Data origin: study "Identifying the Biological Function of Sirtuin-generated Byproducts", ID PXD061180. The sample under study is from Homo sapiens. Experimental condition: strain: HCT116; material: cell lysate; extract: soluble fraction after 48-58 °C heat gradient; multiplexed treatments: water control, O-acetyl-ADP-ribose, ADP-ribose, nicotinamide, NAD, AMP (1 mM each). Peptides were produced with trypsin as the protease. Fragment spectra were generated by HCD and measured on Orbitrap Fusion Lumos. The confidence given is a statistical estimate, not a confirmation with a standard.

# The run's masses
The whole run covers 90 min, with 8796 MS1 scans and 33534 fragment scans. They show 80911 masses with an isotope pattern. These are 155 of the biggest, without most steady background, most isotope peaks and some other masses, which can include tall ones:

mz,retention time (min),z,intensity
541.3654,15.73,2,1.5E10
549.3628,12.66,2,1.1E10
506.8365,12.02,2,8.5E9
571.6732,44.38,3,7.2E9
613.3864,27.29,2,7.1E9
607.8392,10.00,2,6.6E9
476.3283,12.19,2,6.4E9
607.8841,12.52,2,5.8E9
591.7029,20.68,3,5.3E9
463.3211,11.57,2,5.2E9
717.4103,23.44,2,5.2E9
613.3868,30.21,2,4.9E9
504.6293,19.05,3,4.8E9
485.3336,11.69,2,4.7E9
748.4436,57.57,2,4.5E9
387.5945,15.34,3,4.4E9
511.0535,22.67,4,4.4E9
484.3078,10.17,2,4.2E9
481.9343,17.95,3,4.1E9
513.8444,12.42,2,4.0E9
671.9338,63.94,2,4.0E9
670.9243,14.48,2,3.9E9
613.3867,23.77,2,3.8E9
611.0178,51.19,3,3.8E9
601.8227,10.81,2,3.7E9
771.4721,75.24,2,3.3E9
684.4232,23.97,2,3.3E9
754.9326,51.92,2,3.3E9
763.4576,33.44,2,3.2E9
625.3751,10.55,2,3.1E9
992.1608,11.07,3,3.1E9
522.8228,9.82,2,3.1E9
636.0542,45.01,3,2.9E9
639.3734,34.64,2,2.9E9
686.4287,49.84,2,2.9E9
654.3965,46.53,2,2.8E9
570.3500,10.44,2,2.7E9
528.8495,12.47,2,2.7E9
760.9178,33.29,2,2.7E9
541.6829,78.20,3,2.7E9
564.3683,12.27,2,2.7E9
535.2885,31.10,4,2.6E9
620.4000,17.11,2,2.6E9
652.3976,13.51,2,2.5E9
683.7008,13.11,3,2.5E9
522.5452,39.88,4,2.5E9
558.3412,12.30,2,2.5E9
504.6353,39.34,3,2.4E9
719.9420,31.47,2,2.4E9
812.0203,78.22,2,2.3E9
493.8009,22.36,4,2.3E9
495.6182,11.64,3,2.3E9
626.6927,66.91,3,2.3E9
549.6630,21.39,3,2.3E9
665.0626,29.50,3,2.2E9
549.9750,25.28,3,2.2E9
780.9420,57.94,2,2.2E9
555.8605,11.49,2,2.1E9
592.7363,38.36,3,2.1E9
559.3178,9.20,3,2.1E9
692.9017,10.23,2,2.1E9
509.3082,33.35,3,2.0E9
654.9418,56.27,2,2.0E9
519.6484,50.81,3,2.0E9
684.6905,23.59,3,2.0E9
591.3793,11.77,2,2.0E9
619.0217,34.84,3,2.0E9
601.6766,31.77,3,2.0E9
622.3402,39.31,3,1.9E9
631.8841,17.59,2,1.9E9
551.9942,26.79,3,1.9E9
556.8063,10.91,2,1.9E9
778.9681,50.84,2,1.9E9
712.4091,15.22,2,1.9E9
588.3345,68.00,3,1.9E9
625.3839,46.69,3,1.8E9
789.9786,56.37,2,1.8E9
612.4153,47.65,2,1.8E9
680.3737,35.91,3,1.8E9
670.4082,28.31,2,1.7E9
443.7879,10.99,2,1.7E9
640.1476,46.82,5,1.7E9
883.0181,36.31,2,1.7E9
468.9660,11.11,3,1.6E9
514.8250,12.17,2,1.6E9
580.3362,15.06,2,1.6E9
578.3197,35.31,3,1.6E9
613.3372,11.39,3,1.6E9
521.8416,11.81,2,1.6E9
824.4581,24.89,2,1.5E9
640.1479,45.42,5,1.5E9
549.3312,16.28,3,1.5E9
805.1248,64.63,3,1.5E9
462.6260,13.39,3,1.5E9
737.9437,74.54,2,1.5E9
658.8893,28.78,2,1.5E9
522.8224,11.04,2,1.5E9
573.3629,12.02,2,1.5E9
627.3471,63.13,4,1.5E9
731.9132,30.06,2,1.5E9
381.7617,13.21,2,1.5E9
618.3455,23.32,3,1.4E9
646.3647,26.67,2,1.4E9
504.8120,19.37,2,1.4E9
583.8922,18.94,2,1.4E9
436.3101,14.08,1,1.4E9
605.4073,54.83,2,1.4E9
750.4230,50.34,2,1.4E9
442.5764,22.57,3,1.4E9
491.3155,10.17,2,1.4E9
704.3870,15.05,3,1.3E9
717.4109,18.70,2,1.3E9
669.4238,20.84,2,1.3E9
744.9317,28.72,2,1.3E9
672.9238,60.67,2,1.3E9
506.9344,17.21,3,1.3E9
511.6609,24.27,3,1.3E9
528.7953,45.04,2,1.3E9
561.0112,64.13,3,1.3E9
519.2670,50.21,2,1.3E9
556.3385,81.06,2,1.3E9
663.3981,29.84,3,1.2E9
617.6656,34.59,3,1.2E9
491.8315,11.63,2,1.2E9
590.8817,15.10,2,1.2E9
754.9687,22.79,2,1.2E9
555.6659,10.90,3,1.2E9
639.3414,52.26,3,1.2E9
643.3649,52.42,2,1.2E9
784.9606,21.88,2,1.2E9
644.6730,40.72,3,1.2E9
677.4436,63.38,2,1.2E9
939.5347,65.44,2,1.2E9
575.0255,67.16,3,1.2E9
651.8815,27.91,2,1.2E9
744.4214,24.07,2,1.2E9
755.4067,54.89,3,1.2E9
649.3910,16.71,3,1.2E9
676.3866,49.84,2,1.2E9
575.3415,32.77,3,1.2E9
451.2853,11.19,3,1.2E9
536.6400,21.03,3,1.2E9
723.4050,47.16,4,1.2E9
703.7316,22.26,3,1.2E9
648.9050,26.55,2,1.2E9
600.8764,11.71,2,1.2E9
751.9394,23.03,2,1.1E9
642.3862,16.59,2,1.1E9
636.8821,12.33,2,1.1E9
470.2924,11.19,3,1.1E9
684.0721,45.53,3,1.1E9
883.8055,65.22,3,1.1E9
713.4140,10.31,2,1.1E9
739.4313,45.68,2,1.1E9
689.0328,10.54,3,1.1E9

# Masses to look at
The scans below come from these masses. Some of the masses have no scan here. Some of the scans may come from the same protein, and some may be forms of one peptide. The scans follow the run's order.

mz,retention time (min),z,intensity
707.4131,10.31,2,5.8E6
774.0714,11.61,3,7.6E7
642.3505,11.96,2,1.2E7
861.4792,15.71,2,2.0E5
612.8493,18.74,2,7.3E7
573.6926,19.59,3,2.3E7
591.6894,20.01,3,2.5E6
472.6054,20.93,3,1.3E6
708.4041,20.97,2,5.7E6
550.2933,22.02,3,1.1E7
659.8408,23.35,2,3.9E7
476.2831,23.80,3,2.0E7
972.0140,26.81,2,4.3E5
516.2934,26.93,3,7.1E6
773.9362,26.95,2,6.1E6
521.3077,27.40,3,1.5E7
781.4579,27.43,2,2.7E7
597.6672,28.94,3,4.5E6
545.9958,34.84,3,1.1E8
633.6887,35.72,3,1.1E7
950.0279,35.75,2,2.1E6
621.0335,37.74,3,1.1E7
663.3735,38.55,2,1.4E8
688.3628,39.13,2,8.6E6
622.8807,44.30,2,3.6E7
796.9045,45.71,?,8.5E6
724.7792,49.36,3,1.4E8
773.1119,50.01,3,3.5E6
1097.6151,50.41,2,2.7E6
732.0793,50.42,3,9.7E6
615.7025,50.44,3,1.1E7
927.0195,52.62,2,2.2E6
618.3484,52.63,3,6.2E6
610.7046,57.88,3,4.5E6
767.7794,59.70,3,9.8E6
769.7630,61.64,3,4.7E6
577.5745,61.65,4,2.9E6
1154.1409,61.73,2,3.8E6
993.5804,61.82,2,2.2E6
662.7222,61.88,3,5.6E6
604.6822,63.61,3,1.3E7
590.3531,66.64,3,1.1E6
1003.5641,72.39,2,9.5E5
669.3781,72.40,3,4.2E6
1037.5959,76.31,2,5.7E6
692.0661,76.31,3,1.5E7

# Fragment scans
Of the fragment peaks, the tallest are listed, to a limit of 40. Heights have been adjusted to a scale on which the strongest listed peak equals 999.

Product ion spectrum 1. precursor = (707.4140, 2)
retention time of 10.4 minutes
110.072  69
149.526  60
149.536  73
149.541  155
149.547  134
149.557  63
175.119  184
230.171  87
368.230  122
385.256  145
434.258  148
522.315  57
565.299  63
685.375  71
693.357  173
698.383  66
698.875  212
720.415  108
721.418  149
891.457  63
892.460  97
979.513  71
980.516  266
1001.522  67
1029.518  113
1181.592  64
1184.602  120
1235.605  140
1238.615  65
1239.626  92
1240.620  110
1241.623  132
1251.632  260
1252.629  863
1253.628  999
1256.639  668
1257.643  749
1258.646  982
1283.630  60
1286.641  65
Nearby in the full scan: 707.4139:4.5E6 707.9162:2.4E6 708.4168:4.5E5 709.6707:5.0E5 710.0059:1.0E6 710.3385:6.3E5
Call: (+304.21)-NVQSETK(+304.21) [weak, 60%]
Marked peaks: none made

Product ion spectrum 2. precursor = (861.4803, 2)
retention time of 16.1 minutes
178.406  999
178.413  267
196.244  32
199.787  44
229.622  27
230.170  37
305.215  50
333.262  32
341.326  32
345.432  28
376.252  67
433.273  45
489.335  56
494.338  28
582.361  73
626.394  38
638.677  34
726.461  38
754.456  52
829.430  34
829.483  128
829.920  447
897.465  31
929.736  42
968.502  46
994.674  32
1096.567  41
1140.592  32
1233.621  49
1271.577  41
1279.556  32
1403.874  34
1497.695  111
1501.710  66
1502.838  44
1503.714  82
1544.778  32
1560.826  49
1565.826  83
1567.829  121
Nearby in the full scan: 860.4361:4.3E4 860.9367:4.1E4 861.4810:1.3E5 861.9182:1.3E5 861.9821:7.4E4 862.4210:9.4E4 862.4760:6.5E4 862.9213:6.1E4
Call: (+304.21)-ALHQAAEDMK(+304.21) [strong, 90%]
Marked peaks: 305.215 is whole tag | 376.252 is b1 | 489.335 is b2 | 582.361 is y2 | 626.394 is b3 | 726.461 is a4 | 754.456 is b4 | 897.465 is y5 | 968.502 is y6 | 1096.567 is y7 | 1140.592 is b8 | 1233.621 is y8

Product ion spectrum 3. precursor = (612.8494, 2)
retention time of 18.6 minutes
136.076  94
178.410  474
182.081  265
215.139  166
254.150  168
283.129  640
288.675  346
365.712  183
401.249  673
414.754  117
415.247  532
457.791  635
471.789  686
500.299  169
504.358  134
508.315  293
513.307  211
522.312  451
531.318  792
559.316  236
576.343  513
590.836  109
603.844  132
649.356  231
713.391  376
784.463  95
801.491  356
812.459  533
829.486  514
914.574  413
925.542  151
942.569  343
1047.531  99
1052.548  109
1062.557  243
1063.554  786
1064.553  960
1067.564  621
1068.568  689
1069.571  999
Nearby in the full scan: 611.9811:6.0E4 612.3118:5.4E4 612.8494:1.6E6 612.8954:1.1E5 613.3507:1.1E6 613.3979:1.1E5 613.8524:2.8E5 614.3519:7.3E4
Call: (+304.21)-RDPGVITY [very strong, 98%]
Marked peaks: 136.076 is immonium Y | 182.081 is y1 | 254.150 is int(PGV) | 283.129 is y2 | 365.712 is b4 2+ | 415.247 is b5 2+ | 471.789 is b6 2+ | 513.307 is b7-H2O 2+ | 522.312 is b7 2+ | 559.316 is b2-NH3 | 576.343 is b2 | 603.844 is precursor-H2O 2+ | 649.356 is y6 | 713.391 is b4-NH3 | 801.491 is a5 | 812.459 is b5-NH3 | 829.486 is b5 | 914.574 is a6 | 925.542 is b6-NH3 | 942.569 is b6

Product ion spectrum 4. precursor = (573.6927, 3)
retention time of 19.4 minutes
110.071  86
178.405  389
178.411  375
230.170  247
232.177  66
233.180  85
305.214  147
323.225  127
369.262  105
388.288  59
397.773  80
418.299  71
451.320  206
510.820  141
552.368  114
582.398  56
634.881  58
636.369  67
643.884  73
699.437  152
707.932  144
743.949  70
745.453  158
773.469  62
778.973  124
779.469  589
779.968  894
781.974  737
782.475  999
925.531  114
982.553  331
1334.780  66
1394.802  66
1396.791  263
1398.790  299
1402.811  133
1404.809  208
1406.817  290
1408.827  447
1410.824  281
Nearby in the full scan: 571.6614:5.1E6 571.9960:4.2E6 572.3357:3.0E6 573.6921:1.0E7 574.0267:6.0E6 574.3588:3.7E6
Call: (+304.21)-K(+304.21)GPEFTK(+304.21) [strong, 90%]
Marked peaks: 305.214 is whole tag | 369.262 is b1 2+ | 397.773 is b2 2+ | 451.320 is y1 | 510.820 is b4 2+ | 552.368 is y2 | 634.881 is b6 2+ | 699.437 is y3 | 925.531 is y5 | 982.553 is y6

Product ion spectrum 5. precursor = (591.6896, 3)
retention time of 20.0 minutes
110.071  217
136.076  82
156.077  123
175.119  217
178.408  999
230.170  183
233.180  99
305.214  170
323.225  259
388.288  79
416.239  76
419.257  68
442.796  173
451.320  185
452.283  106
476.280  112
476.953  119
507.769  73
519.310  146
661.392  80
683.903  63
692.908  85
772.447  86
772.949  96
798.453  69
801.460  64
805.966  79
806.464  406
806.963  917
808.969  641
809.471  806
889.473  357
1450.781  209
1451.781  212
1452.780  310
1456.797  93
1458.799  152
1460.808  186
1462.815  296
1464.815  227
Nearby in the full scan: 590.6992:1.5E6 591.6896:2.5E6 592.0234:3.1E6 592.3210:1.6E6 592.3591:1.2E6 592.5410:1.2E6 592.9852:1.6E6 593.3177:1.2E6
Call: (+304.21)-FK(+304.21)PTQSSLTR [strong, 90%]
Marked peaks: 175.119 is y1 | 305.214 is whole tag | 442.796 is b2 2+ | 452.283 is b1 | 476.280 is y4 | 661.392 is y9 2+ | 683.903 is b7-H2O 2+ | 692.908 is b7 2+ | 889.473 is y8

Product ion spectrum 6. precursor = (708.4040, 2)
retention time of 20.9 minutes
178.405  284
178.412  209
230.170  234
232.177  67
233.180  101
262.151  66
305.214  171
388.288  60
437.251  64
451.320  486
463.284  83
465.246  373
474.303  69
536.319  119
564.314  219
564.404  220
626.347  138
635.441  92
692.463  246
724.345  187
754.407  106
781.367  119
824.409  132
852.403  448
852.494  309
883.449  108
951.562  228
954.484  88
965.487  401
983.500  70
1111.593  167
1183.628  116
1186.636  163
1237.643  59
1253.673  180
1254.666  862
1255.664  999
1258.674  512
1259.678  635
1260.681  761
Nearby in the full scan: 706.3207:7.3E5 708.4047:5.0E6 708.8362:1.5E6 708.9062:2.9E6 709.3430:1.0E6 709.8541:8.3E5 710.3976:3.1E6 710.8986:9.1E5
Call: (+304.21)-C(+57.02)VC(+57.02)GALK(+304.21) [very strong, 99%]
Marked peaks: 305.214 is whole tag | 437.251 is a1 | 451.320 is y1 | 465.246 is b1 | 536.319 is a2 | 564.314 is b2 | 564.404 is y2 | 635.441 is y3 | 692.463 is y4 | 724.345 is b3 | 781.367 is b4 | 824.409 is a5 | 852.403 is b5 | 852.494 is y5 | 951.562 is y6 | 965.487 is b6

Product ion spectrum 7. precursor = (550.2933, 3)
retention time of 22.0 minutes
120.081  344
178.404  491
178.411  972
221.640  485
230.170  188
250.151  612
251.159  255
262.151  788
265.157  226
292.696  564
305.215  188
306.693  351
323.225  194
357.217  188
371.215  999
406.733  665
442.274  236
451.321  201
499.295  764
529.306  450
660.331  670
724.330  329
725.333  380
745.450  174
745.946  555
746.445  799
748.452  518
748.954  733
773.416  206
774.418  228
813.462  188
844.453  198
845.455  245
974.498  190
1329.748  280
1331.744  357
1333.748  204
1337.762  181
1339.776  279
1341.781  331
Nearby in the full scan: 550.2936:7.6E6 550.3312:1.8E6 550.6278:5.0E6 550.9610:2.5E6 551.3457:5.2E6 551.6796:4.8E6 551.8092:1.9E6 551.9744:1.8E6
Call: (+304.21)-HGLEAISIM(+15.99)DSR [very strong, 99%]
Marked peaks: 221.640 is b1 2+ | 250.151 is b2 2+ | 262.151 is y2 | 305.215 is whole tag | 306.693 is b3 2+ | 371.215 is b4 2+ | 406.733 is b5 2+ | 442.274 is b1 | 499.295 is b2 | 660.331 is y6-CH4SO | 724.330 is y6 | 773.416 is y7-CH4SO | 844.453 is y8-CH4SO

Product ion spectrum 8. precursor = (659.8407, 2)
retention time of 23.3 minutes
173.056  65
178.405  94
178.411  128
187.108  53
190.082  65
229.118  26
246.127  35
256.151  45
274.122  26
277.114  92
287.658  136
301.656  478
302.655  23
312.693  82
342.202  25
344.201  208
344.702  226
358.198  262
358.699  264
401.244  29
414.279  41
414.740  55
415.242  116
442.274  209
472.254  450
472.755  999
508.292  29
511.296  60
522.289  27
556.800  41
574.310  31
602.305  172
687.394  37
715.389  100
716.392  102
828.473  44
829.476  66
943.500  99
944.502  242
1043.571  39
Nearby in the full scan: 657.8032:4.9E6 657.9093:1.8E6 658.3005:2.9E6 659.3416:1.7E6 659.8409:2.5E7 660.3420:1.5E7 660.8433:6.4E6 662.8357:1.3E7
Call: (+304.21)-HC(+57.02)ILDVSGN [very strong, 99%]
Marked peaks: 173.056 is y2-NH3 | 190.082 is y2 | 277.114 is y3 | 342.202 is int(ILD) | 414.279 is a1 | 414.740 is b4 2+ | 442.274 is b1 | 472.254 is b5 2+ | 574.310 is a2 | 602.305 is b2 | 687.394 is a3 | 715.389 is b3 | 828.473 is b4 | 943.500 is b5

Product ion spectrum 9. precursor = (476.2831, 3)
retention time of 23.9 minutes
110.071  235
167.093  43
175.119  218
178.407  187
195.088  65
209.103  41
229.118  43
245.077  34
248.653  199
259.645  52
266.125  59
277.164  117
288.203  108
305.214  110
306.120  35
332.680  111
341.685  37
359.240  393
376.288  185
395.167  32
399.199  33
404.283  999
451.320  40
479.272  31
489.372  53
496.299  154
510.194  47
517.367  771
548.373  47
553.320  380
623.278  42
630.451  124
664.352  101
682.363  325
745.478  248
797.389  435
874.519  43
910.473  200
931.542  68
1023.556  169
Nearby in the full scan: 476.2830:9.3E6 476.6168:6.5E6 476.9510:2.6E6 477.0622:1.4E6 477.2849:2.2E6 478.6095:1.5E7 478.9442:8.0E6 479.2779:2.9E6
Call: (+304.21)-VILDEGHAIR [very strong, 99%]
Marked peaks: 110.071 is immonium H | 167.093 is int(GH-CO) | 175.119 is y1 | 195.088 is int(GH) | 209.103 is int(HA) | 229.118 is int(LD) | 245.077 is int(DE) | 248.653 is y4 2+ | 266.125 is int(GHA) | 277.164 is y5 2+ | 288.203 is y2 | 305.214 is whole tag | 332.680 is y6-H2O 2+ | 341.685 is y6 2+ | 359.240 is y3 | 376.288 is a1 | 395.167 is int(EGHA) | 399.199 is y7 2+ | 404.283 is b1 | 479.272 is y4-NH3 | 489.372 is a2 | 496.299 is y4 | 517.367 is b2 | 553.320 is y5 | 630.451 is b3 | 664.352 is y6-H2O | 682.363 is y6 | 745.478 is b4 | 797.389 is y7 | 874.519 is b5 | 910.473 is y8 | 931.542 is b6 | 1023.556 is y9

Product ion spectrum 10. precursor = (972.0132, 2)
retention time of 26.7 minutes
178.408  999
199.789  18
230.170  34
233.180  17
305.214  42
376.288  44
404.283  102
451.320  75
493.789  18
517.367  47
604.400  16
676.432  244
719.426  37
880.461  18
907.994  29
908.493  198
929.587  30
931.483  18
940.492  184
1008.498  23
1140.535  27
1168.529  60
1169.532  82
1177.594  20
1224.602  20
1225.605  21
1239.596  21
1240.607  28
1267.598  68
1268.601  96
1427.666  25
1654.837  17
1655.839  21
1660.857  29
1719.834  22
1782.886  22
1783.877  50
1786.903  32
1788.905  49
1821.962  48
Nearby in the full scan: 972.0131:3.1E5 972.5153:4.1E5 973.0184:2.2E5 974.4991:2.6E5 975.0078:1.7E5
Call: (+304.21)-VISDC(+57.02)EC(+57.02)VPQK(+304.21) [very strong, 99%]
Marked peaks: 305.214 is whole tag | 376.288 is a1 | 404.283 is b1 | 451.320 is y1 | 517.367 is b2 | 604.400 is b3 | 676.432 is y3 | 719.426 is b4 | 1008.498 is b6 | 1140.535 is a7 | 1168.529 is b7 | 1169.532 is b7 M+1 | 1224.602 is y7 | 1225.605 is y7 M+1 | 1239.596 is a8 | 1240.607 is a8 M+1 | 1267.598 is b8 | 1268.601 is b8 M+1

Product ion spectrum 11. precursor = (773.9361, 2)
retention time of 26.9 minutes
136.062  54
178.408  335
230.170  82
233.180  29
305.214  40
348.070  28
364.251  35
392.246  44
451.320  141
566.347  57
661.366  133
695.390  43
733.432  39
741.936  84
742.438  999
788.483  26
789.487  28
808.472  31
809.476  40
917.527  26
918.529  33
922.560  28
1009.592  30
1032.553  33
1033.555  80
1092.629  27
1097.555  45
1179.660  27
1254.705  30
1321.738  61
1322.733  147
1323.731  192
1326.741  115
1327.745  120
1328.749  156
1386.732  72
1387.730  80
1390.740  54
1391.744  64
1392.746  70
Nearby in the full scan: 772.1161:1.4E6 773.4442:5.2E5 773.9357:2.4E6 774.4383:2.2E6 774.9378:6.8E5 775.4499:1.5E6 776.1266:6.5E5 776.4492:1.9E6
Call: (+304.21)-SM(+15.99)SLLEDK(+304.21) [strong, 85%]
Marked peaks: 305.214 is whole tag | 364.251 is a1 | 392.246 is b1 | 451.320 is y1 | 566.347 is y2 | 695.390 is y3 | 741.936 is precursor-CH4SO 2+ | 788.483 is b5-CH4SO | 808.472 is y4 | 917.527 is b6-CH4SO | 1032.553 is b7-CH4SO

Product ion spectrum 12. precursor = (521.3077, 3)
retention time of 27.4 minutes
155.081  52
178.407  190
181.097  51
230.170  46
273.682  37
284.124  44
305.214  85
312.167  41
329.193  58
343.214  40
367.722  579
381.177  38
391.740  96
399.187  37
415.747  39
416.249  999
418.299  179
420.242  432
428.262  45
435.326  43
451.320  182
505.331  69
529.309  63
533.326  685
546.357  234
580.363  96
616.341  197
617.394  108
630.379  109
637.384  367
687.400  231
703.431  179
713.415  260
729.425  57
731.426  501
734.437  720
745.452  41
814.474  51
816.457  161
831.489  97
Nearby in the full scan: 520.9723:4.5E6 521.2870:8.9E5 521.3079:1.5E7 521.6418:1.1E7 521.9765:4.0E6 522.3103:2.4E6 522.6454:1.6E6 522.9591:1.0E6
Call: (+304.21)-DLPTPPGEK(+304.21) [very strong, 99%]
Marked peaks: 155.081 is int(PG) | 284.124 is int(PGE) | 305.214 is whole tag | 367.722 is y4 2+ | 381.177 is int(PPGE) | 416.249 is y5 2+ | 420.242 is b1 | 451.320 is y1 | 505.331 is a2 | 533.326 is b2 | 580.363 is y2 | 630.379 is b3 | 637.384 is y3 | 703.431 is a4 | 713.415 is b4-H2O | 731.426 is b4 | 734.437 is y4 | 831.489 is y5

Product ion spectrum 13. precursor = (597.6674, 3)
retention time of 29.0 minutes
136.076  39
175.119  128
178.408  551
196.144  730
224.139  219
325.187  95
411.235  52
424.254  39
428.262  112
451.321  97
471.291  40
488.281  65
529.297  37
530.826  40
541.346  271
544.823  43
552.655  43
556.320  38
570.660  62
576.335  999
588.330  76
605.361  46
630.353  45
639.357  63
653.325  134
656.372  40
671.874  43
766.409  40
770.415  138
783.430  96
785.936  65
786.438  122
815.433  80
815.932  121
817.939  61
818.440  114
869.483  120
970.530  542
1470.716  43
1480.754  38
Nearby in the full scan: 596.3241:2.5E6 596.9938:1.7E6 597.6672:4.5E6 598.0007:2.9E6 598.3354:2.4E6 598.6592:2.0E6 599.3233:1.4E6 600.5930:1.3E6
Call: (+304.21)-RDALSQLM(+15.99)NGPIR [strong, 85%]
Marked peaks: 175.119 is y1 | 424.254 is b5 2+ | 488.281 is b6 2+ | 544.823 is b7 2+ | 556.320 is y5 | 576.335 is precursor-CH4SO 3+ | 630.353 is b3-NH3 | 639.357 is y6-CH4SO

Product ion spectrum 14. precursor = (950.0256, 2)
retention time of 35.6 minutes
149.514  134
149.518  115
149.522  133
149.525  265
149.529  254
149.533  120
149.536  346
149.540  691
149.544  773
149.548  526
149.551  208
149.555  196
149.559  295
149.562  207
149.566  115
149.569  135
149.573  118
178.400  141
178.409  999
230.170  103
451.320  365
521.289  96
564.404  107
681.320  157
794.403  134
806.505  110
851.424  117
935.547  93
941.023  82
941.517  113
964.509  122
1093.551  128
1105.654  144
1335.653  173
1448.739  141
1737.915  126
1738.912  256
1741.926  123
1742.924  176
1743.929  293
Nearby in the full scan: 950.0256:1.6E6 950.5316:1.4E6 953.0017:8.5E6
Call: (+304.21)-SEC(+57.02)IGLENQIK(+304.21) [very strong, 99%]
Marked peaks: 451.320 is y1 | 521.289 is b2 | 564.404 is y2 | 681.320 is b3 | 794.403 is b4 | 806.505 is y4 | 851.424 is b5 | 935.547 is y5 | 941.023 is precursor-H2O 2+ | 941.517 is precursor-NH3 2+ | 964.509 is b6 | 1093.551 is b7 | 1105.654 is y7 | 1335.653 is b9 | 1448.739 is b10

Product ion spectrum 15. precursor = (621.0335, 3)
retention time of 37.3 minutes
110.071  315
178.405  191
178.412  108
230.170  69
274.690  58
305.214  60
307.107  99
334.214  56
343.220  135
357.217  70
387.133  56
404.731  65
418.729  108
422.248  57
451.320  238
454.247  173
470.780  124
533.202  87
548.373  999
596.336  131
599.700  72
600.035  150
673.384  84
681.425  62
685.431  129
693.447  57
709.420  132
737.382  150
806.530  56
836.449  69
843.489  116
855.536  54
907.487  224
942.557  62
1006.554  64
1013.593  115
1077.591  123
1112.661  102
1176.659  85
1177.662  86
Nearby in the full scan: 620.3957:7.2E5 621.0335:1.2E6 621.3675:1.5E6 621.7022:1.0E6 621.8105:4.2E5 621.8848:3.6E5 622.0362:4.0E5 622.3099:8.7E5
Call: (+304.21)-M(+15.99)LGDVAVAVHPK(+304.21) [very strong, 99%]
Marked peaks: 110.071 is immonium H | 274.690 is y2 2+ | 305.214 is whole tag | 343.220 is y3 2+ | 451.320 is y1 | 548.373 is y2 | 599.700 is precursor-CH4SO 3+ | 600.035 is precursor-CH4SO 3+ M+1 | 673.384 is b4-CH4SO | 685.431 is y3 | 737.382 is b4 | 836.449 is b5 | 843.489 is b6-CH4SO | 855.536 is y5 | 907.487 is b6 | 942.557 is b7-CH4SO | 1006.554 is b7 | 1013.593 is b8-CH4SO | 1077.591 is b8 | 1112.661 is b9-CH4SO | 1176.659 is b9 | 1177.662 is b9 M+1

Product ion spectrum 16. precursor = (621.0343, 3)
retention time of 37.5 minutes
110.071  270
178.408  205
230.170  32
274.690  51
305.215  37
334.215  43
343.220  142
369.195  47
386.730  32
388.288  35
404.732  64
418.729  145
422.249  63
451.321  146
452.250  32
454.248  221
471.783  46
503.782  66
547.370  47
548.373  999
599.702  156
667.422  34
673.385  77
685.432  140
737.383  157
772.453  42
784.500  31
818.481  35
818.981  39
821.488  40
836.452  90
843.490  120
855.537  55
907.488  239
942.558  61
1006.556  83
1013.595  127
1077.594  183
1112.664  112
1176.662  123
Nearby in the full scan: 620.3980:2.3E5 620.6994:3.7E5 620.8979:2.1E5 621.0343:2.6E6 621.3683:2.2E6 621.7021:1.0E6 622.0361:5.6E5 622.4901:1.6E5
The same precursor as scan 15 and at about the same time. Recurring here: that scan's b8, b9, y1, y2, y2 2+, y3, y3 2+ and y5.
Call: (+304.21)-M(+15.99)LGDVAVAVHPK(+304.21) [very strong, 99%]
Marked peaks: 110.071 is immonium H | 274.690 is y2 2+ | 305.215 is whole tag | 343.220 is y3 2+ | 451.321 is y1 | 452.250 is b1 | 548.373 is y2 | 599.702 is precursor-CH4SO 3+ | 667.422 is y3-H2O | 673.385 is b4-CH4SO | 685.432 is y3 | 737.383 is b4 | 772.453 is b5-CH4SO | 784.500 is y4 | 836.452 is b5 | 843.490 is b6-CH4SO | 855.537 is y5 | 907.488 is b6 | 942.558 is b7-CH4SO | 1006.556 is b7 | 1013.595 is b8-CH4SO | 1077.594 is b8 | 1112.664 is b9-CH4SO | 1176.662 is b9

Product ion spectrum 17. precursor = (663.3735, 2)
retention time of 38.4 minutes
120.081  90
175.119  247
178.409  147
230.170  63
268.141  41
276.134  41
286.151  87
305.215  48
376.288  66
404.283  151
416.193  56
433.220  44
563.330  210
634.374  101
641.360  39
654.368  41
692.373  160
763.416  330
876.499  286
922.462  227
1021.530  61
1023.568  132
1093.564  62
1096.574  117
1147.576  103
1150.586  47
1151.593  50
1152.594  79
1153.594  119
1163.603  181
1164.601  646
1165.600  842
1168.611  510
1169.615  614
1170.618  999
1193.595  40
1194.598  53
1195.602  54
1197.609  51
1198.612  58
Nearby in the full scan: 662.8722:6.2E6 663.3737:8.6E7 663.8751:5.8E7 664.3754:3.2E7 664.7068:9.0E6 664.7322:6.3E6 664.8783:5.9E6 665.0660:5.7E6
Call: (+304.21)-VTEELFQR [very strong, 99%]
Marked peaks: 120.081 is immonium F | 175.119 is y1 | 286.151 is y2-NH3 | 305.215 is whole tag | 376.288 is a1 | 404.283 is b1 | 433.220 is y3-NH3 | 563.330 is y4 | 634.374 is b3 | 654.368 is precursor-H2O 2+ | 692.373 is y5 | 763.416 is b4 | 876.499 is b5 | 922.462 is y7 | 1023.568 is b6

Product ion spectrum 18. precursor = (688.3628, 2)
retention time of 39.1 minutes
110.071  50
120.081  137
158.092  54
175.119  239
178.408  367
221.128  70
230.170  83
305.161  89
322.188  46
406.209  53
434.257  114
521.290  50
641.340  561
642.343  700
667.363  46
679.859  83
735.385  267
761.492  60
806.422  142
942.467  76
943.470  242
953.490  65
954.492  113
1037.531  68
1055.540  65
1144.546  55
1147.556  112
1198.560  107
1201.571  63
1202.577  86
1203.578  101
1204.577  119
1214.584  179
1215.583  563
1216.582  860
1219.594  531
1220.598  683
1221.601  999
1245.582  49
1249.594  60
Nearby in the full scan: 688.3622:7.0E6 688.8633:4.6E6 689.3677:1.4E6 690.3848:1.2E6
Call: (+304.21)-ESVDAFTFR [very strong, 99%]
Marked peaks: 120.081 is immonium F | 158.092 is y1-NH3 | 175.119 is y1 | 305.161 is y2-NH3 | 322.188 is y2 | 406.209 is y3-NH3 | 434.257 is b1 | 521.290 is b2 | 641.340 is y5 | 735.385 is b4 | 806.422 is b5 | 942.467 is y8 | 953.490 is b6

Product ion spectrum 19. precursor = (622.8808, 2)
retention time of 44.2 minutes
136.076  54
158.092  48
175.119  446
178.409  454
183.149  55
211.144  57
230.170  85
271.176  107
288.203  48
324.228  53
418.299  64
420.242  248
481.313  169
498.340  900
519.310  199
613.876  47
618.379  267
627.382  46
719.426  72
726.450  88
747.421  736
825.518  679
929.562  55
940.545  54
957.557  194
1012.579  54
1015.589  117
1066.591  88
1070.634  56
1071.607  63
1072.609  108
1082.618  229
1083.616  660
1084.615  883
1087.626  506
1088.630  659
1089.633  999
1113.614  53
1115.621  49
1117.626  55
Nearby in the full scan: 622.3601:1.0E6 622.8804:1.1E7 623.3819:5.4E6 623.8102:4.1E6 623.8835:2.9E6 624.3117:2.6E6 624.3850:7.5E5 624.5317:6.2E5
Call: (+304.21)-DVVEPLLR [very strong, 99%]
Marked peaks: 158.092 is y1-NH3 | 175.119 is y1 | 183.149 is int(PL-CO) | 211.144 is int(PL) | 271.176 is y2-NH3 | 288.203 is y2 | 324.228 is int(PLL) | 420.242 is b1 | 481.313 is y4-NH3 | 498.340 is y4 | 519.310 is b2 | 613.876 is precursor-H2O 2+ | 618.379 is b3 | 627.382 is y5 | 719.426 is a4 | 726.450 is y6 | 747.421 is b4 | 825.518 is y7 | 929.562 is a6 | 957.557 is b6 | 1070.634 is b7

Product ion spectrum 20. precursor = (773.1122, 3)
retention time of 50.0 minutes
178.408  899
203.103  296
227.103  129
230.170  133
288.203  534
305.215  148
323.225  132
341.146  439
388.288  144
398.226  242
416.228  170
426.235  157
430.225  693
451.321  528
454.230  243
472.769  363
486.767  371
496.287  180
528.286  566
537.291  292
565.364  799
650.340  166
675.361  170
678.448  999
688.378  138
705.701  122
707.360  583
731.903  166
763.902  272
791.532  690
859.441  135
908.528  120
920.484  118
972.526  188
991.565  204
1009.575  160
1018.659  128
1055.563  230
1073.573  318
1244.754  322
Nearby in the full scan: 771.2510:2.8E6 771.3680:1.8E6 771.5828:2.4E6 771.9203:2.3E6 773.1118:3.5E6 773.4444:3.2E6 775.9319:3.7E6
Call: (+304.21)-M(+15.99)VHGNITPENIILNK(+304.21) [very strong, 99%]
Marked peaks: 227.103 is int(PE) | 305.215 is whole tag | 341.146 is int(PEN) | 426.235 is int(NITP) | 430.225 is b5 2+ | 451.321 is y1 | 454.230 is int(PENI) | 486.767 is b6 2+ | 528.286 is b7-H2O 2+ | 537.291 is b7 2+ | 565.364 is y2 | 650.340 is b9 2+ | 678.448 is y3 | 688.378 is b3 | 707.360 is b10 2+ | 763.902 is b11 2+ | 791.532 is y4 | 859.441 is b5 | 908.528 is b6-CH4SO | 972.526 is b6 | 1009.575 is b7-CH4SO | 1018.659 is y6 | 1055.563 is b7-H2O | 1073.573 is b7 | 1244.754 is y8

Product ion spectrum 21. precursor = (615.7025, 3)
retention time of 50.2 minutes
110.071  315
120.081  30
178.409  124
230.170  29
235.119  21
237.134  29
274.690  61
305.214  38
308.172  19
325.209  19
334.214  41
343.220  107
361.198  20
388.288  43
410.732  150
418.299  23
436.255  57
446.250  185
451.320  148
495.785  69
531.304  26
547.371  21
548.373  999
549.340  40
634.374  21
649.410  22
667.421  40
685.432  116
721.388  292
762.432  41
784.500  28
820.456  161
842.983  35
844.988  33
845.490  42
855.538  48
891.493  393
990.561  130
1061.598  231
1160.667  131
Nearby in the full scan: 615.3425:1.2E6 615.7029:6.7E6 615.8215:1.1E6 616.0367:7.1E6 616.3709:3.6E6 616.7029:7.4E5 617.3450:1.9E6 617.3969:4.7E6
Relative to scan 15, the neutral mass is about 15.99 Da lighter. Shared peaks include that scan's y1, y2, y2 2+, y3, y3 2+ and y5. Moved by the same mass: scan 15's b4 to 721.388, b5 to 820.456, b6 to 891.493, b7 to 990.561, b8 to 1061.598.
Call: (+304.21)-MLGDVAVAVHPK(+304.21) [very strong, 99%]
Marked peaks: 110.071 is immonium H | 235.119 is int(HP) | 237.134 is int(VH) | 274.690 is y2 2+ | 305.214 is whole tag | 308.172 is int(AVH) | 343.220 is y3 2+ | 436.255 is b1 | 451.320 is y1 | 548.373 is y2 | 549.340 is b2 | 667.421 is y3-H2O | 685.432 is y3 | 721.388 is b4 | 784.500 is y4 | 820.456 is b5 | 855.538 is y5 | 891.493 is b6 | 990.561 is b7 | 1061.598 is b8 | 1160.667 is b9

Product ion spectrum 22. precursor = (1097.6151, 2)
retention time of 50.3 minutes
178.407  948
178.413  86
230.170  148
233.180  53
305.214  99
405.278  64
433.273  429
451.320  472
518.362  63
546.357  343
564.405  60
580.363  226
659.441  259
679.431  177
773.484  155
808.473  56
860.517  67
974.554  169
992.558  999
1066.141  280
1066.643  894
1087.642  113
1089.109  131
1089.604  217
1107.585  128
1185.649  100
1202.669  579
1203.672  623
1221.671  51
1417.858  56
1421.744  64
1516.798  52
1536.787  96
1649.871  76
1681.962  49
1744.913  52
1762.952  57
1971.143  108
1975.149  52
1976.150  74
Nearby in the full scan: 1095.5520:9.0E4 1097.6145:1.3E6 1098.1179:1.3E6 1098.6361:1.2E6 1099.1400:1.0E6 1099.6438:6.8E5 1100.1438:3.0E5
Call: (+304.21)-QLLNSNLDPSEVEK(+304.21) [very strong, 99%]
Marked peaks: 305.214 is whole tag | 405.278 is a1 | 433.273 is b1 | 451.320 is y1 | 518.362 is a2 | 546.357 is b2 | 580.363 is y2 | 659.441 is b3 | 679.431 is y3 | 773.484 is b4 | 808.473 is y4 | 860.517 is b5 | 974.554 is b6 | 992.558 is y6 | 1087.642 is b7 | 1089.109 is precursor-NH3 2+ | 1089.604 is precursor-NH3 2+ M+1 | 1107.585 is y7 | 1185.649 is b8-NH3 | 1202.669 is b8 | 1203.672 is b8 M+1 | 1421.744 is y10

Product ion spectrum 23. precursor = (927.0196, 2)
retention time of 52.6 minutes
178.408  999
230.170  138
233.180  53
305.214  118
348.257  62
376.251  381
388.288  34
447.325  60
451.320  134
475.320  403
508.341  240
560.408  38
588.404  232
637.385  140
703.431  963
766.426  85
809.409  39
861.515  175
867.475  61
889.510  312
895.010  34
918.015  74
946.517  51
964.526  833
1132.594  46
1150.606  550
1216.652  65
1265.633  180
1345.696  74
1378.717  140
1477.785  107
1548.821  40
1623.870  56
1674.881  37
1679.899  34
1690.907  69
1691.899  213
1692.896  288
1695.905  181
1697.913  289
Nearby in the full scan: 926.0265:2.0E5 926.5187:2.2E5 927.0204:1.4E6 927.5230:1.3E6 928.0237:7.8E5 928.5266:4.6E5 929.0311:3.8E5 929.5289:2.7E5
Call: (+304.21)-AVIDWPTEEGK(+304.21) [very strong, 99%]
Marked peaks: 305.214 is whole tag | 348.257 is a1 | 376.251 is b1 | 447.325 is a2 | 451.320 is y1 | 475.320 is b2 | 508.341 is y2 | 560.408 is a3 | 588.404 is b3 | 637.385 is y3 | 703.431 is b4 | 766.426 is y4 | 861.515 is a5 | 867.475 is y5 | 889.510 is b5 | 918.015 is precursor-H2O 2+ | 946.517 is y6-H2O | 964.526 is y6 | 1132.594 is y7-H2O | 1150.606 is y7 | 1216.652 is b8 | 1265.633 is y8 | 1345.696 is b9 | 1378.717 is y9 | 1477.785 is y10

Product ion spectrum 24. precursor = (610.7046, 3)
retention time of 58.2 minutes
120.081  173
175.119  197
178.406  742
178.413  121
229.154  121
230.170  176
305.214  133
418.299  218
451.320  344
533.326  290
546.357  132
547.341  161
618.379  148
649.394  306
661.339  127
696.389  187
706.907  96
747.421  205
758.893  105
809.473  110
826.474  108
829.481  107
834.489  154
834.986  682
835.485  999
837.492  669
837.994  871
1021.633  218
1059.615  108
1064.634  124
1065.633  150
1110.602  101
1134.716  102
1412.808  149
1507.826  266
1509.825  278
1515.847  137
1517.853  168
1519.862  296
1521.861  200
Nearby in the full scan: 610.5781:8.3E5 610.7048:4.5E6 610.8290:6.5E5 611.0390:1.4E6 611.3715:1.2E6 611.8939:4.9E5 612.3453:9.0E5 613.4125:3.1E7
Call: (+304.21)-LDYITAEIK(+304.21)R [very strong, 99%]
Marked peaks: 175.119 is y1 | 305.214 is whole tag | 418.299 is b1 | 533.326 is b2 | 649.394 is y8 2+ | 696.389 is b3 | 706.907 is y9 2+ | 809.473 is b4 | 1021.633 is y6 | 1110.602 is b7 | 1134.716 is y7 | 1412.808 is y9

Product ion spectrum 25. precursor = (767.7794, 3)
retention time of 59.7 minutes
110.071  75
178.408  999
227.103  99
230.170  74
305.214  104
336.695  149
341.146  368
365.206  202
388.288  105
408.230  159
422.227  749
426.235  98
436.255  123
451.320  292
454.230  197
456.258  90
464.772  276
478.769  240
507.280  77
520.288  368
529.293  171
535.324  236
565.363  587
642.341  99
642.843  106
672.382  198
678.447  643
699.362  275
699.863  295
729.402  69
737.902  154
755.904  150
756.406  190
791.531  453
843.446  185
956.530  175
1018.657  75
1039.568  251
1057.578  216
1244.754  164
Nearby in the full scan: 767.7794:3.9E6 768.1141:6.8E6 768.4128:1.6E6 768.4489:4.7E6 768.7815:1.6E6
Relative to scan 20, the neutral mass is about 16.00 Da lighter. Recurring here: scan 20's y1, y2, y3, y4, y6 and y8. Shifted by that mass, divided by the ion's charge: that scan's b3 to 672.382, b5 to 843.446, b5 2+ to 422.227, b6 to 956.530, b6 2+ to 478.769.
Call: (+304.21)-MVHGNITPENIILNK(+304.21) [very strong, 99%]
Marked peaks: 110.071 is immonium H | 227.103 is int(PE) | 305.214 is whole tag | 336.695 is b3 2+ | 341.146 is int(PEN) | 365.206 is b4 2+ | 422.227 is b5 2+ | 426.235 is int(NITP) | 436.255 is b1 | 451.320 is y1 | 454.230 is int(PENI) | 478.769 is b6 2+ | 520.288 is b7-H2O 2+ | 529.293 is b7 2+ | 535.324 is b2 | 565.363 is y2 | 642.341 is b9 2+ | 642.843 is b9 2+ M+1 | 672.382 is b3 | 678.447 is y3 | 699.362 is b10 2+ | 699.863 is b10 2+ M+1 | 729.402 is b4 | 755.904 is b11 2+ | 756.406 is b11 2+ M+1 | 791.531 is y4 | 843.446 is b5 | 956.530 is b6 | 1018.657 is y6 | 1039.568 is b7-H2O | 1057.578 is b7 | 1244.754 is y8

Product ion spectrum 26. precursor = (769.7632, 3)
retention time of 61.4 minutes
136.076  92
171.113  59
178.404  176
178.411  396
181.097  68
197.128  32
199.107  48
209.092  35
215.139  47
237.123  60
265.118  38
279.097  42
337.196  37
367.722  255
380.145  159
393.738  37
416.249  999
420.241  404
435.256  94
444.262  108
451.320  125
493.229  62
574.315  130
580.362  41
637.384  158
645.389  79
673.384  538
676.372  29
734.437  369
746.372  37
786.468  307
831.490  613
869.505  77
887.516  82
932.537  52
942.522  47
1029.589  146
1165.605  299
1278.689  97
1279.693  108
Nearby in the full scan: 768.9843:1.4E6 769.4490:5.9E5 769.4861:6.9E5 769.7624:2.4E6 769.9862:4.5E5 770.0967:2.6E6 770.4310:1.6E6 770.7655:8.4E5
Compared with scan 12, the neutral mass is about 745.37 Da heavier. Recurring here: that scan's b1, y1, y2, y3, y4, y4 2+, y5 and y5 2+. Moved by the same mass: that scan's b2 to 1278.689 (b9 here).
Call: (+304.21)-DPGVITYDLPTPPGEK(+304.21) [very strong, 99%]
Marked peaks: 136.076 is immonium Y | 171.113 is int(PT-CO) | 181.097 is int(PT-H2O) | 197.128 is int(IT-H2O) | 199.107 is int(PT) | 215.139 is int(IT) | 237.123 is int(TY-CO) | 265.118 is int(TY) | 279.097 is int(YD) | 367.722 is y4 2+ | 380.145 is int(TYD) | 416.249 is y5 2+ | 420.241 is b1 | 451.320 is y1 | 493.229 is int(ITYD) | 574.315 is b3 | 580.362 is y2 | 637.384 is y3 | 645.389 is a4 | 673.384 is b4 | 734.437 is y4 | 786.468 is b5 | 831.490 is y5 | 869.505 is b6-H2O | 887.516 is b6 | 932.537 is y6 | 1029.589 is y7 | 1165.605 is b8 | 1278.689 is b9 | 1279.693 is b9 M+1

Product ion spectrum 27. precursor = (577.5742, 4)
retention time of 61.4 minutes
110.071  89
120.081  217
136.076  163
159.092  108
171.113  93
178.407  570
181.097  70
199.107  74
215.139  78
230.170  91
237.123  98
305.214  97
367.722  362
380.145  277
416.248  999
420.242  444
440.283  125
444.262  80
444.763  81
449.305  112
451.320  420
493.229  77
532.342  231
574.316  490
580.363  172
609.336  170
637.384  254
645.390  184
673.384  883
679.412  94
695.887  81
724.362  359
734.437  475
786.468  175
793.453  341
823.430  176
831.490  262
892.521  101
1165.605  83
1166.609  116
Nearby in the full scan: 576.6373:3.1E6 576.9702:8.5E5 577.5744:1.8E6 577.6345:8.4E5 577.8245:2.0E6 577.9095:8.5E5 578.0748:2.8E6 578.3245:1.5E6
The same neutral mass as scan 26, at another charge and at about the same time. Shared peaks include that scan's b8, y1, y2, y3, y4, y4 2+, y5 and y5 2+.
Call: (+304.21)-DPGVITYDLPTPPGEK(+304.21) [very strong, 99%]
Marked peaks: 136.076 is immonium Y | 171.113 is int(PT-CO) | 181.097 is int(PT-H2O) | 199.107 is int(PT) | 215.139 is int(IT) | 305.214 is whole tag | 367.722 is y4 2+ | 380.145 is int(TYD) | 416.248 is y5 2+ | 420.242 is b1 | 451.320 is y1 | 493.229 is int(ITYD) | 574.316 is b3 | 580.363 is y2 | 637.384 is y3 | 645.390 is a4 | 673.384 is b4 | 734.437 is y4 | 786.468 is b5 | 831.490 is y5 | 1165.605 is b8 | 1166.609 is b8 M+1

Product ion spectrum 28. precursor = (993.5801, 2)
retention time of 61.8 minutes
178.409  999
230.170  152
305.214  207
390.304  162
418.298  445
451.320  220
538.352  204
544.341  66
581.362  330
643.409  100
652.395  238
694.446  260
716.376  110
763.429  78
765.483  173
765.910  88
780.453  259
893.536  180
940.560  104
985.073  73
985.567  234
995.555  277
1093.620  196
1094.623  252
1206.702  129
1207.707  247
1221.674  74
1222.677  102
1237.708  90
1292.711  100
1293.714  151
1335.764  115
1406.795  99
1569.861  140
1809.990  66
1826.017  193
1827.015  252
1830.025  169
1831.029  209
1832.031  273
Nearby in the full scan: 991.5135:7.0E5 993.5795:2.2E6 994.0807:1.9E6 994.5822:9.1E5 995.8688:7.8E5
Call: (+304.21)-LYLANDVIQNSK(+304.21) [very strong, 99%]
Marked peaks: 305.214 is whole tag | 390.304 is a1 | 418.298 is b1 | 451.320 is y1 | 538.352 is y2 | 581.362 is b2 | 652.395 is y3 | 694.446 is b3 | 763.429 is y4-NH3 | 765.483 is b4 | 780.453 is y4 | 893.536 is y5 | 985.073 is precursor-NH3 2+ | 1093.620 is b7 | 1094.623 is b7 M+1 | 1206.702 is b8 | 1221.674 is y8 | 1222.677 is y8 M+1 | 1292.711 is y9 | 1293.714 is y9 M+1

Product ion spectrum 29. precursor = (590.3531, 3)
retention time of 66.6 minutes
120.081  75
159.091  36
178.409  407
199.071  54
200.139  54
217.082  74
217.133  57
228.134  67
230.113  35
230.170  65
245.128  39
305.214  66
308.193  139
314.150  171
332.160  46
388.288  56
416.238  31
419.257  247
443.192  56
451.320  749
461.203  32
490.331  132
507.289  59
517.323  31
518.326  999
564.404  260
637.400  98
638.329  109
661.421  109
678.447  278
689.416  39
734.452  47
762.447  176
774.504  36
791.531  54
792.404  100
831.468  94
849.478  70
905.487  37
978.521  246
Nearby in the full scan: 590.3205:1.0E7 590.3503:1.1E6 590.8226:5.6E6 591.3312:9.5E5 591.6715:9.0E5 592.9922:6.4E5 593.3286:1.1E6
Call: (+304.21)-NVPFSELNLK(+304.21) [very strong, 99%]
Marked peaks: 120.081 is immonium F | 199.071 is int(SE-H2O) | 200.139 is int(LN-CO) | 217.082 is int(SE) | 217.133 is int(PF-CO) | 228.134 is int(LN) | 245.128 is int(PF) | 305.214 is whole tag | 314.150 is int(PFS-H2O) | 332.160 is int(PFS) | 419.257 is b1 | 451.320 is y1 | 461.203 is int(PFSE) | 490.331 is a2 | 518.326 is b2 | 564.404 is y2 | 661.421 is y3-NH3 | 678.447 is y3 | 734.452 is a4 | 762.447 is b4 | 774.504 is y4-NH3 | 791.531 is y4 | 831.468 is b5-H2O | 849.478 is b5 | 978.521 is b6

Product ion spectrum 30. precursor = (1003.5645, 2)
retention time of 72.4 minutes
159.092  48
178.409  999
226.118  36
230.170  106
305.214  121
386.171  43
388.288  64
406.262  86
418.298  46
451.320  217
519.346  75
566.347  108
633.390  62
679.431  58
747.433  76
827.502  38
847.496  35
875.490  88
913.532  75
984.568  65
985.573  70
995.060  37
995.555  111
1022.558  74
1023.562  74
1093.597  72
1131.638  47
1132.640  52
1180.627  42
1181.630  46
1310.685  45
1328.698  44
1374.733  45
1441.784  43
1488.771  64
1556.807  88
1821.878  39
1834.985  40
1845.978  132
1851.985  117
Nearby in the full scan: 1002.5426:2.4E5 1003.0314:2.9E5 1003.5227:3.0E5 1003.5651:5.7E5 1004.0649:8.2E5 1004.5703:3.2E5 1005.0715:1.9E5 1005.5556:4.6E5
Call: (+304.21)-TLNNQFASFIDK(+304.21) [very strong, 99%]
Marked peaks: 305.214 is whole tag | 406.262 is b1 | 451.320 is y1 | 519.346 is b2 | 566.347 is y2 | 633.390 is b3 | 679.431 is y3 | 747.433 is b4 | 847.496 is a5 | 875.490 is b5 | 913.532 is y5 | 984.568 is y6 | 985.573 is y6 M+1 | 995.060 is precursor-NH3 2+ | 1022.558 is b6 | 1023.562 is b6 M+1 | 1093.597 is b7 | 1131.638 is y7 | 1132.640 is y7 M+1 | 1180.627 is b8 | 1181.630 is b8 M+1

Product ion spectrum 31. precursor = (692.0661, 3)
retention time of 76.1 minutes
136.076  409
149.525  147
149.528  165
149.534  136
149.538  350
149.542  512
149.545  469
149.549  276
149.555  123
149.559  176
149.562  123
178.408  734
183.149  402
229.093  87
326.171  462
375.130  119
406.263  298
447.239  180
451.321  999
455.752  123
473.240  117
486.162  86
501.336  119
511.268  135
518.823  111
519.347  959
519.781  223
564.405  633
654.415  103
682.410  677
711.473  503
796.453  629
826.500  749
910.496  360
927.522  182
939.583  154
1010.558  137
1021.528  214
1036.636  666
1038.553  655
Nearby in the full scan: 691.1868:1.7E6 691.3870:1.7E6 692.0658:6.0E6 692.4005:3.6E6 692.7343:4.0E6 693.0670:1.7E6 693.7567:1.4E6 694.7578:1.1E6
Call: (+304.21)-TLYNNQPIDFLK(+304.21) [very strong, 99%]
Marked peaks: 136.076 is immonium Y | 229.093 is int(NN) | 326.171 is int(PID) | 406.263 is b1 | 451.321 is y1 | 473.240 is int(PIDF) | 501.336 is b2-H2O | 518.823 is y6 2+ | 519.347 is b2 | 564.405 is y2 | 654.415 is a3 | 682.410 is b3 | 711.473 is y3 | 796.453 is b4 | 826.500 is y4 | 910.496 is b5 | 939.583 is y5 | 1010.558 is a6 | 1021.528 is b6-NH3 | 1036.636 is y6 | 1038.553 is b6

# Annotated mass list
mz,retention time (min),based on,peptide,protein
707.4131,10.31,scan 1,(+304.21)-NVQSETK(+304.21) (uncertain),"HLTF, if the peptide is right"
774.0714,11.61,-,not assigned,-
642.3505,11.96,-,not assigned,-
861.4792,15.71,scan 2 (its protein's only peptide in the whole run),(+304.21)-ALHQAAEDMK(+304.21),FADS3 (rests on one peptide)
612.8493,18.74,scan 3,(+304.21)-RDPGVITY,VARS1
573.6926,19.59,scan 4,(+304.21)-K(+304.21)GPEFTK(+304.21),RPRD1A
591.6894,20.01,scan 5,(+304.21)-FK(+304.21)PTQSSLTR,ZNF638
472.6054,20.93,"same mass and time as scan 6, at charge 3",(+304.21)-C(+57.02)VC(+57.02)GALK(+304.21),POLDIP3
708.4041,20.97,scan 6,(+304.21)-C(+57.02)VC(+57.02)GALK(+304.21),POLDIP3
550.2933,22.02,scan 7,(+304.21)-HGLEAISIM(+15.99)DSR,VARS1
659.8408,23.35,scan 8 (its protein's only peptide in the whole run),(+304.21)-HC(+57.02)ILDVSGN,DLG3 (or a close relative) (rests on one peptide)
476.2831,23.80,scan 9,(+304.21)-VILDEGHAIR,HLTF
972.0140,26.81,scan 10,(+304.21)-VISDC(+57.02)EC(+57.02)VPQK(+304.21),HAUS6
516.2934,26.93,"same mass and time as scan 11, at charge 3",(+304.21)-SM(+15.99)SLLEDK(+304.21),SCPEP1
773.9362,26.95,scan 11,(+304.21)-SM(+15.99)SLLEDK(+304.21),SCPEP1
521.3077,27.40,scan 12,(+304.21)-DLPTPPGEK(+304.21),VARS1
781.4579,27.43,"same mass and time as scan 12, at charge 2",(+304.21)-DLPTPPGEK(+304.21),VARS1
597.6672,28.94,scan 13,(+304.21)-RDALSQLM(+15.99)NGPIR,SCPEP1
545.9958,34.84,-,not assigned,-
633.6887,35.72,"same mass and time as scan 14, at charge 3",(+304.21)-SEC(+57.02)IGLENQIK(+304.21),HAUS6
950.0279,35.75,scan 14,(+304.21)-SEC(+57.02)IGLENQIK(+304.21),HAUS6
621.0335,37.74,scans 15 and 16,(+304.21)-M(+15.99)LGDVAVAVHPK(+304.21),VARS1
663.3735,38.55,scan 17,(+304.21)-VTEELFQR,VARS1
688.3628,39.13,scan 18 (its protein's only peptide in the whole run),(+304.21)-ESVDAFTFR,KLHL26 (rests on one peptide)
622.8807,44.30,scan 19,(+304.21)-DVVEPLLR,VARS1
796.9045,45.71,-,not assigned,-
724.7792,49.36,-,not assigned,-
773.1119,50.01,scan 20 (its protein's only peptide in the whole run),(+304.21)-M(+15.99)VHGNITPENIILNK(+304.21),SCYL2 (rests on one peptide)
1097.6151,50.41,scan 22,(+304.21)-QLLNSNLDPSEVEK(+304.21),VARS1
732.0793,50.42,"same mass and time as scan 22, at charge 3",(+304.21)-QLLNSNLDPSEVEK(+304.21),VARS1
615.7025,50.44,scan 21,(+304.21)-MLGDVAVAVHPK(+304.21),VARS1
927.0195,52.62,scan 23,(+304.21)-AVIDWPTEEGK(+304.21),SCPEP1
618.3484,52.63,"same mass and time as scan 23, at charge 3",(+304.21)-AVIDWPTEEGK(+304.21),SCPEP1
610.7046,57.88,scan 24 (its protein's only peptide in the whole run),(+304.21)-LDYITAEIK(+304.21)R,PFDN6 (rests on one peptide)
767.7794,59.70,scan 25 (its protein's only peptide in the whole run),(+304.21)-MVHGNITPENIILNK(+304.21),SCYL2 (rests on one peptide)
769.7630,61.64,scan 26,(+304.21)-DPGVITYDLPTPPGEK(+304.21),VARS1
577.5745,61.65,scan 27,(+304.21)-DPGVITYDLPTPPGEK(+304.21),VARS1
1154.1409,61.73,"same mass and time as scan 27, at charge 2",(+304.21)-DPGVITYDLPTPPGEK(+304.21),VARS1
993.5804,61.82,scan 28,(+304.21)-LYLANDVIQNSK(+304.21),RPRD1A (or a close relative)
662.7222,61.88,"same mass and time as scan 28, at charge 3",(+304.21)-LYLANDVIQNSK(+304.21),RPRD1A (or a close relative)
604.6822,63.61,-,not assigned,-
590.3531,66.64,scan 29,(+304.21)-NVPFSELNLK(+304.21),ZNF638
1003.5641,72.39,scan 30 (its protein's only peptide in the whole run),(+304.21)-TLNNQFASFIDK(+304.21),"KRT78 (or a close relative), a contaminant (rests on one peptide)"
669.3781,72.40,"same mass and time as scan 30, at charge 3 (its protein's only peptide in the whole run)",(+304.21)-TLNNQFASFIDK(+304.21),"KRT78 (or a close relative), a contaminant (rests on one peptide)"
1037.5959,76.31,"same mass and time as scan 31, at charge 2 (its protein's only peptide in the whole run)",(+304.21)-TLYNNQPIDFLK(+304.21),BLMH (rests on one peptide)
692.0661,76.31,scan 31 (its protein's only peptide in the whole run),(+304.21)-TLYNNQPIDFLK(+304.21),BLMH (rests on one peptide)

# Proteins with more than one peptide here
- Scans 3, 7, 12, 15, 16, 17, 19, 21, 22, 26 and 27: 8 peptides of Valine--tRNA ligase (VARS1, P26640). These scans cover residues 273-289, 541-552, 607-618, 668-675, 888-901 and 1067-1074 of its 1264 residues.
- Scans 4 and 28: 2 peptides of Regulation of nuclear pre-mRNA domain-containing protein 1A (RPRD1A, Q96P16). These scans cover residues 60-71 and 73-79 of its 312 residues. 1 of the peptides could also come from a close relative.
- Scans 5 and 29: 2 peptides of Zinc finger protein 638 (ZNF638, Q14966). These scans cover residues 1456-1465 and 1571-1580 of its 1978 residues.
- Scans 10 and 14: 2 peptides of HAUS augmin-like complex subunit 6 (HAUS6, Q7Z4H7). These scans cover residues 206-216 and 658-668 of its 955 residues.
- Scans 11, 13 and 23: 3 peptides of Retinoid-inducible serine carboxypeptidase (SCPEP1, Q9HB40). These scans cover residues 27-37, 218-225 and 306-318 of its 452 residues.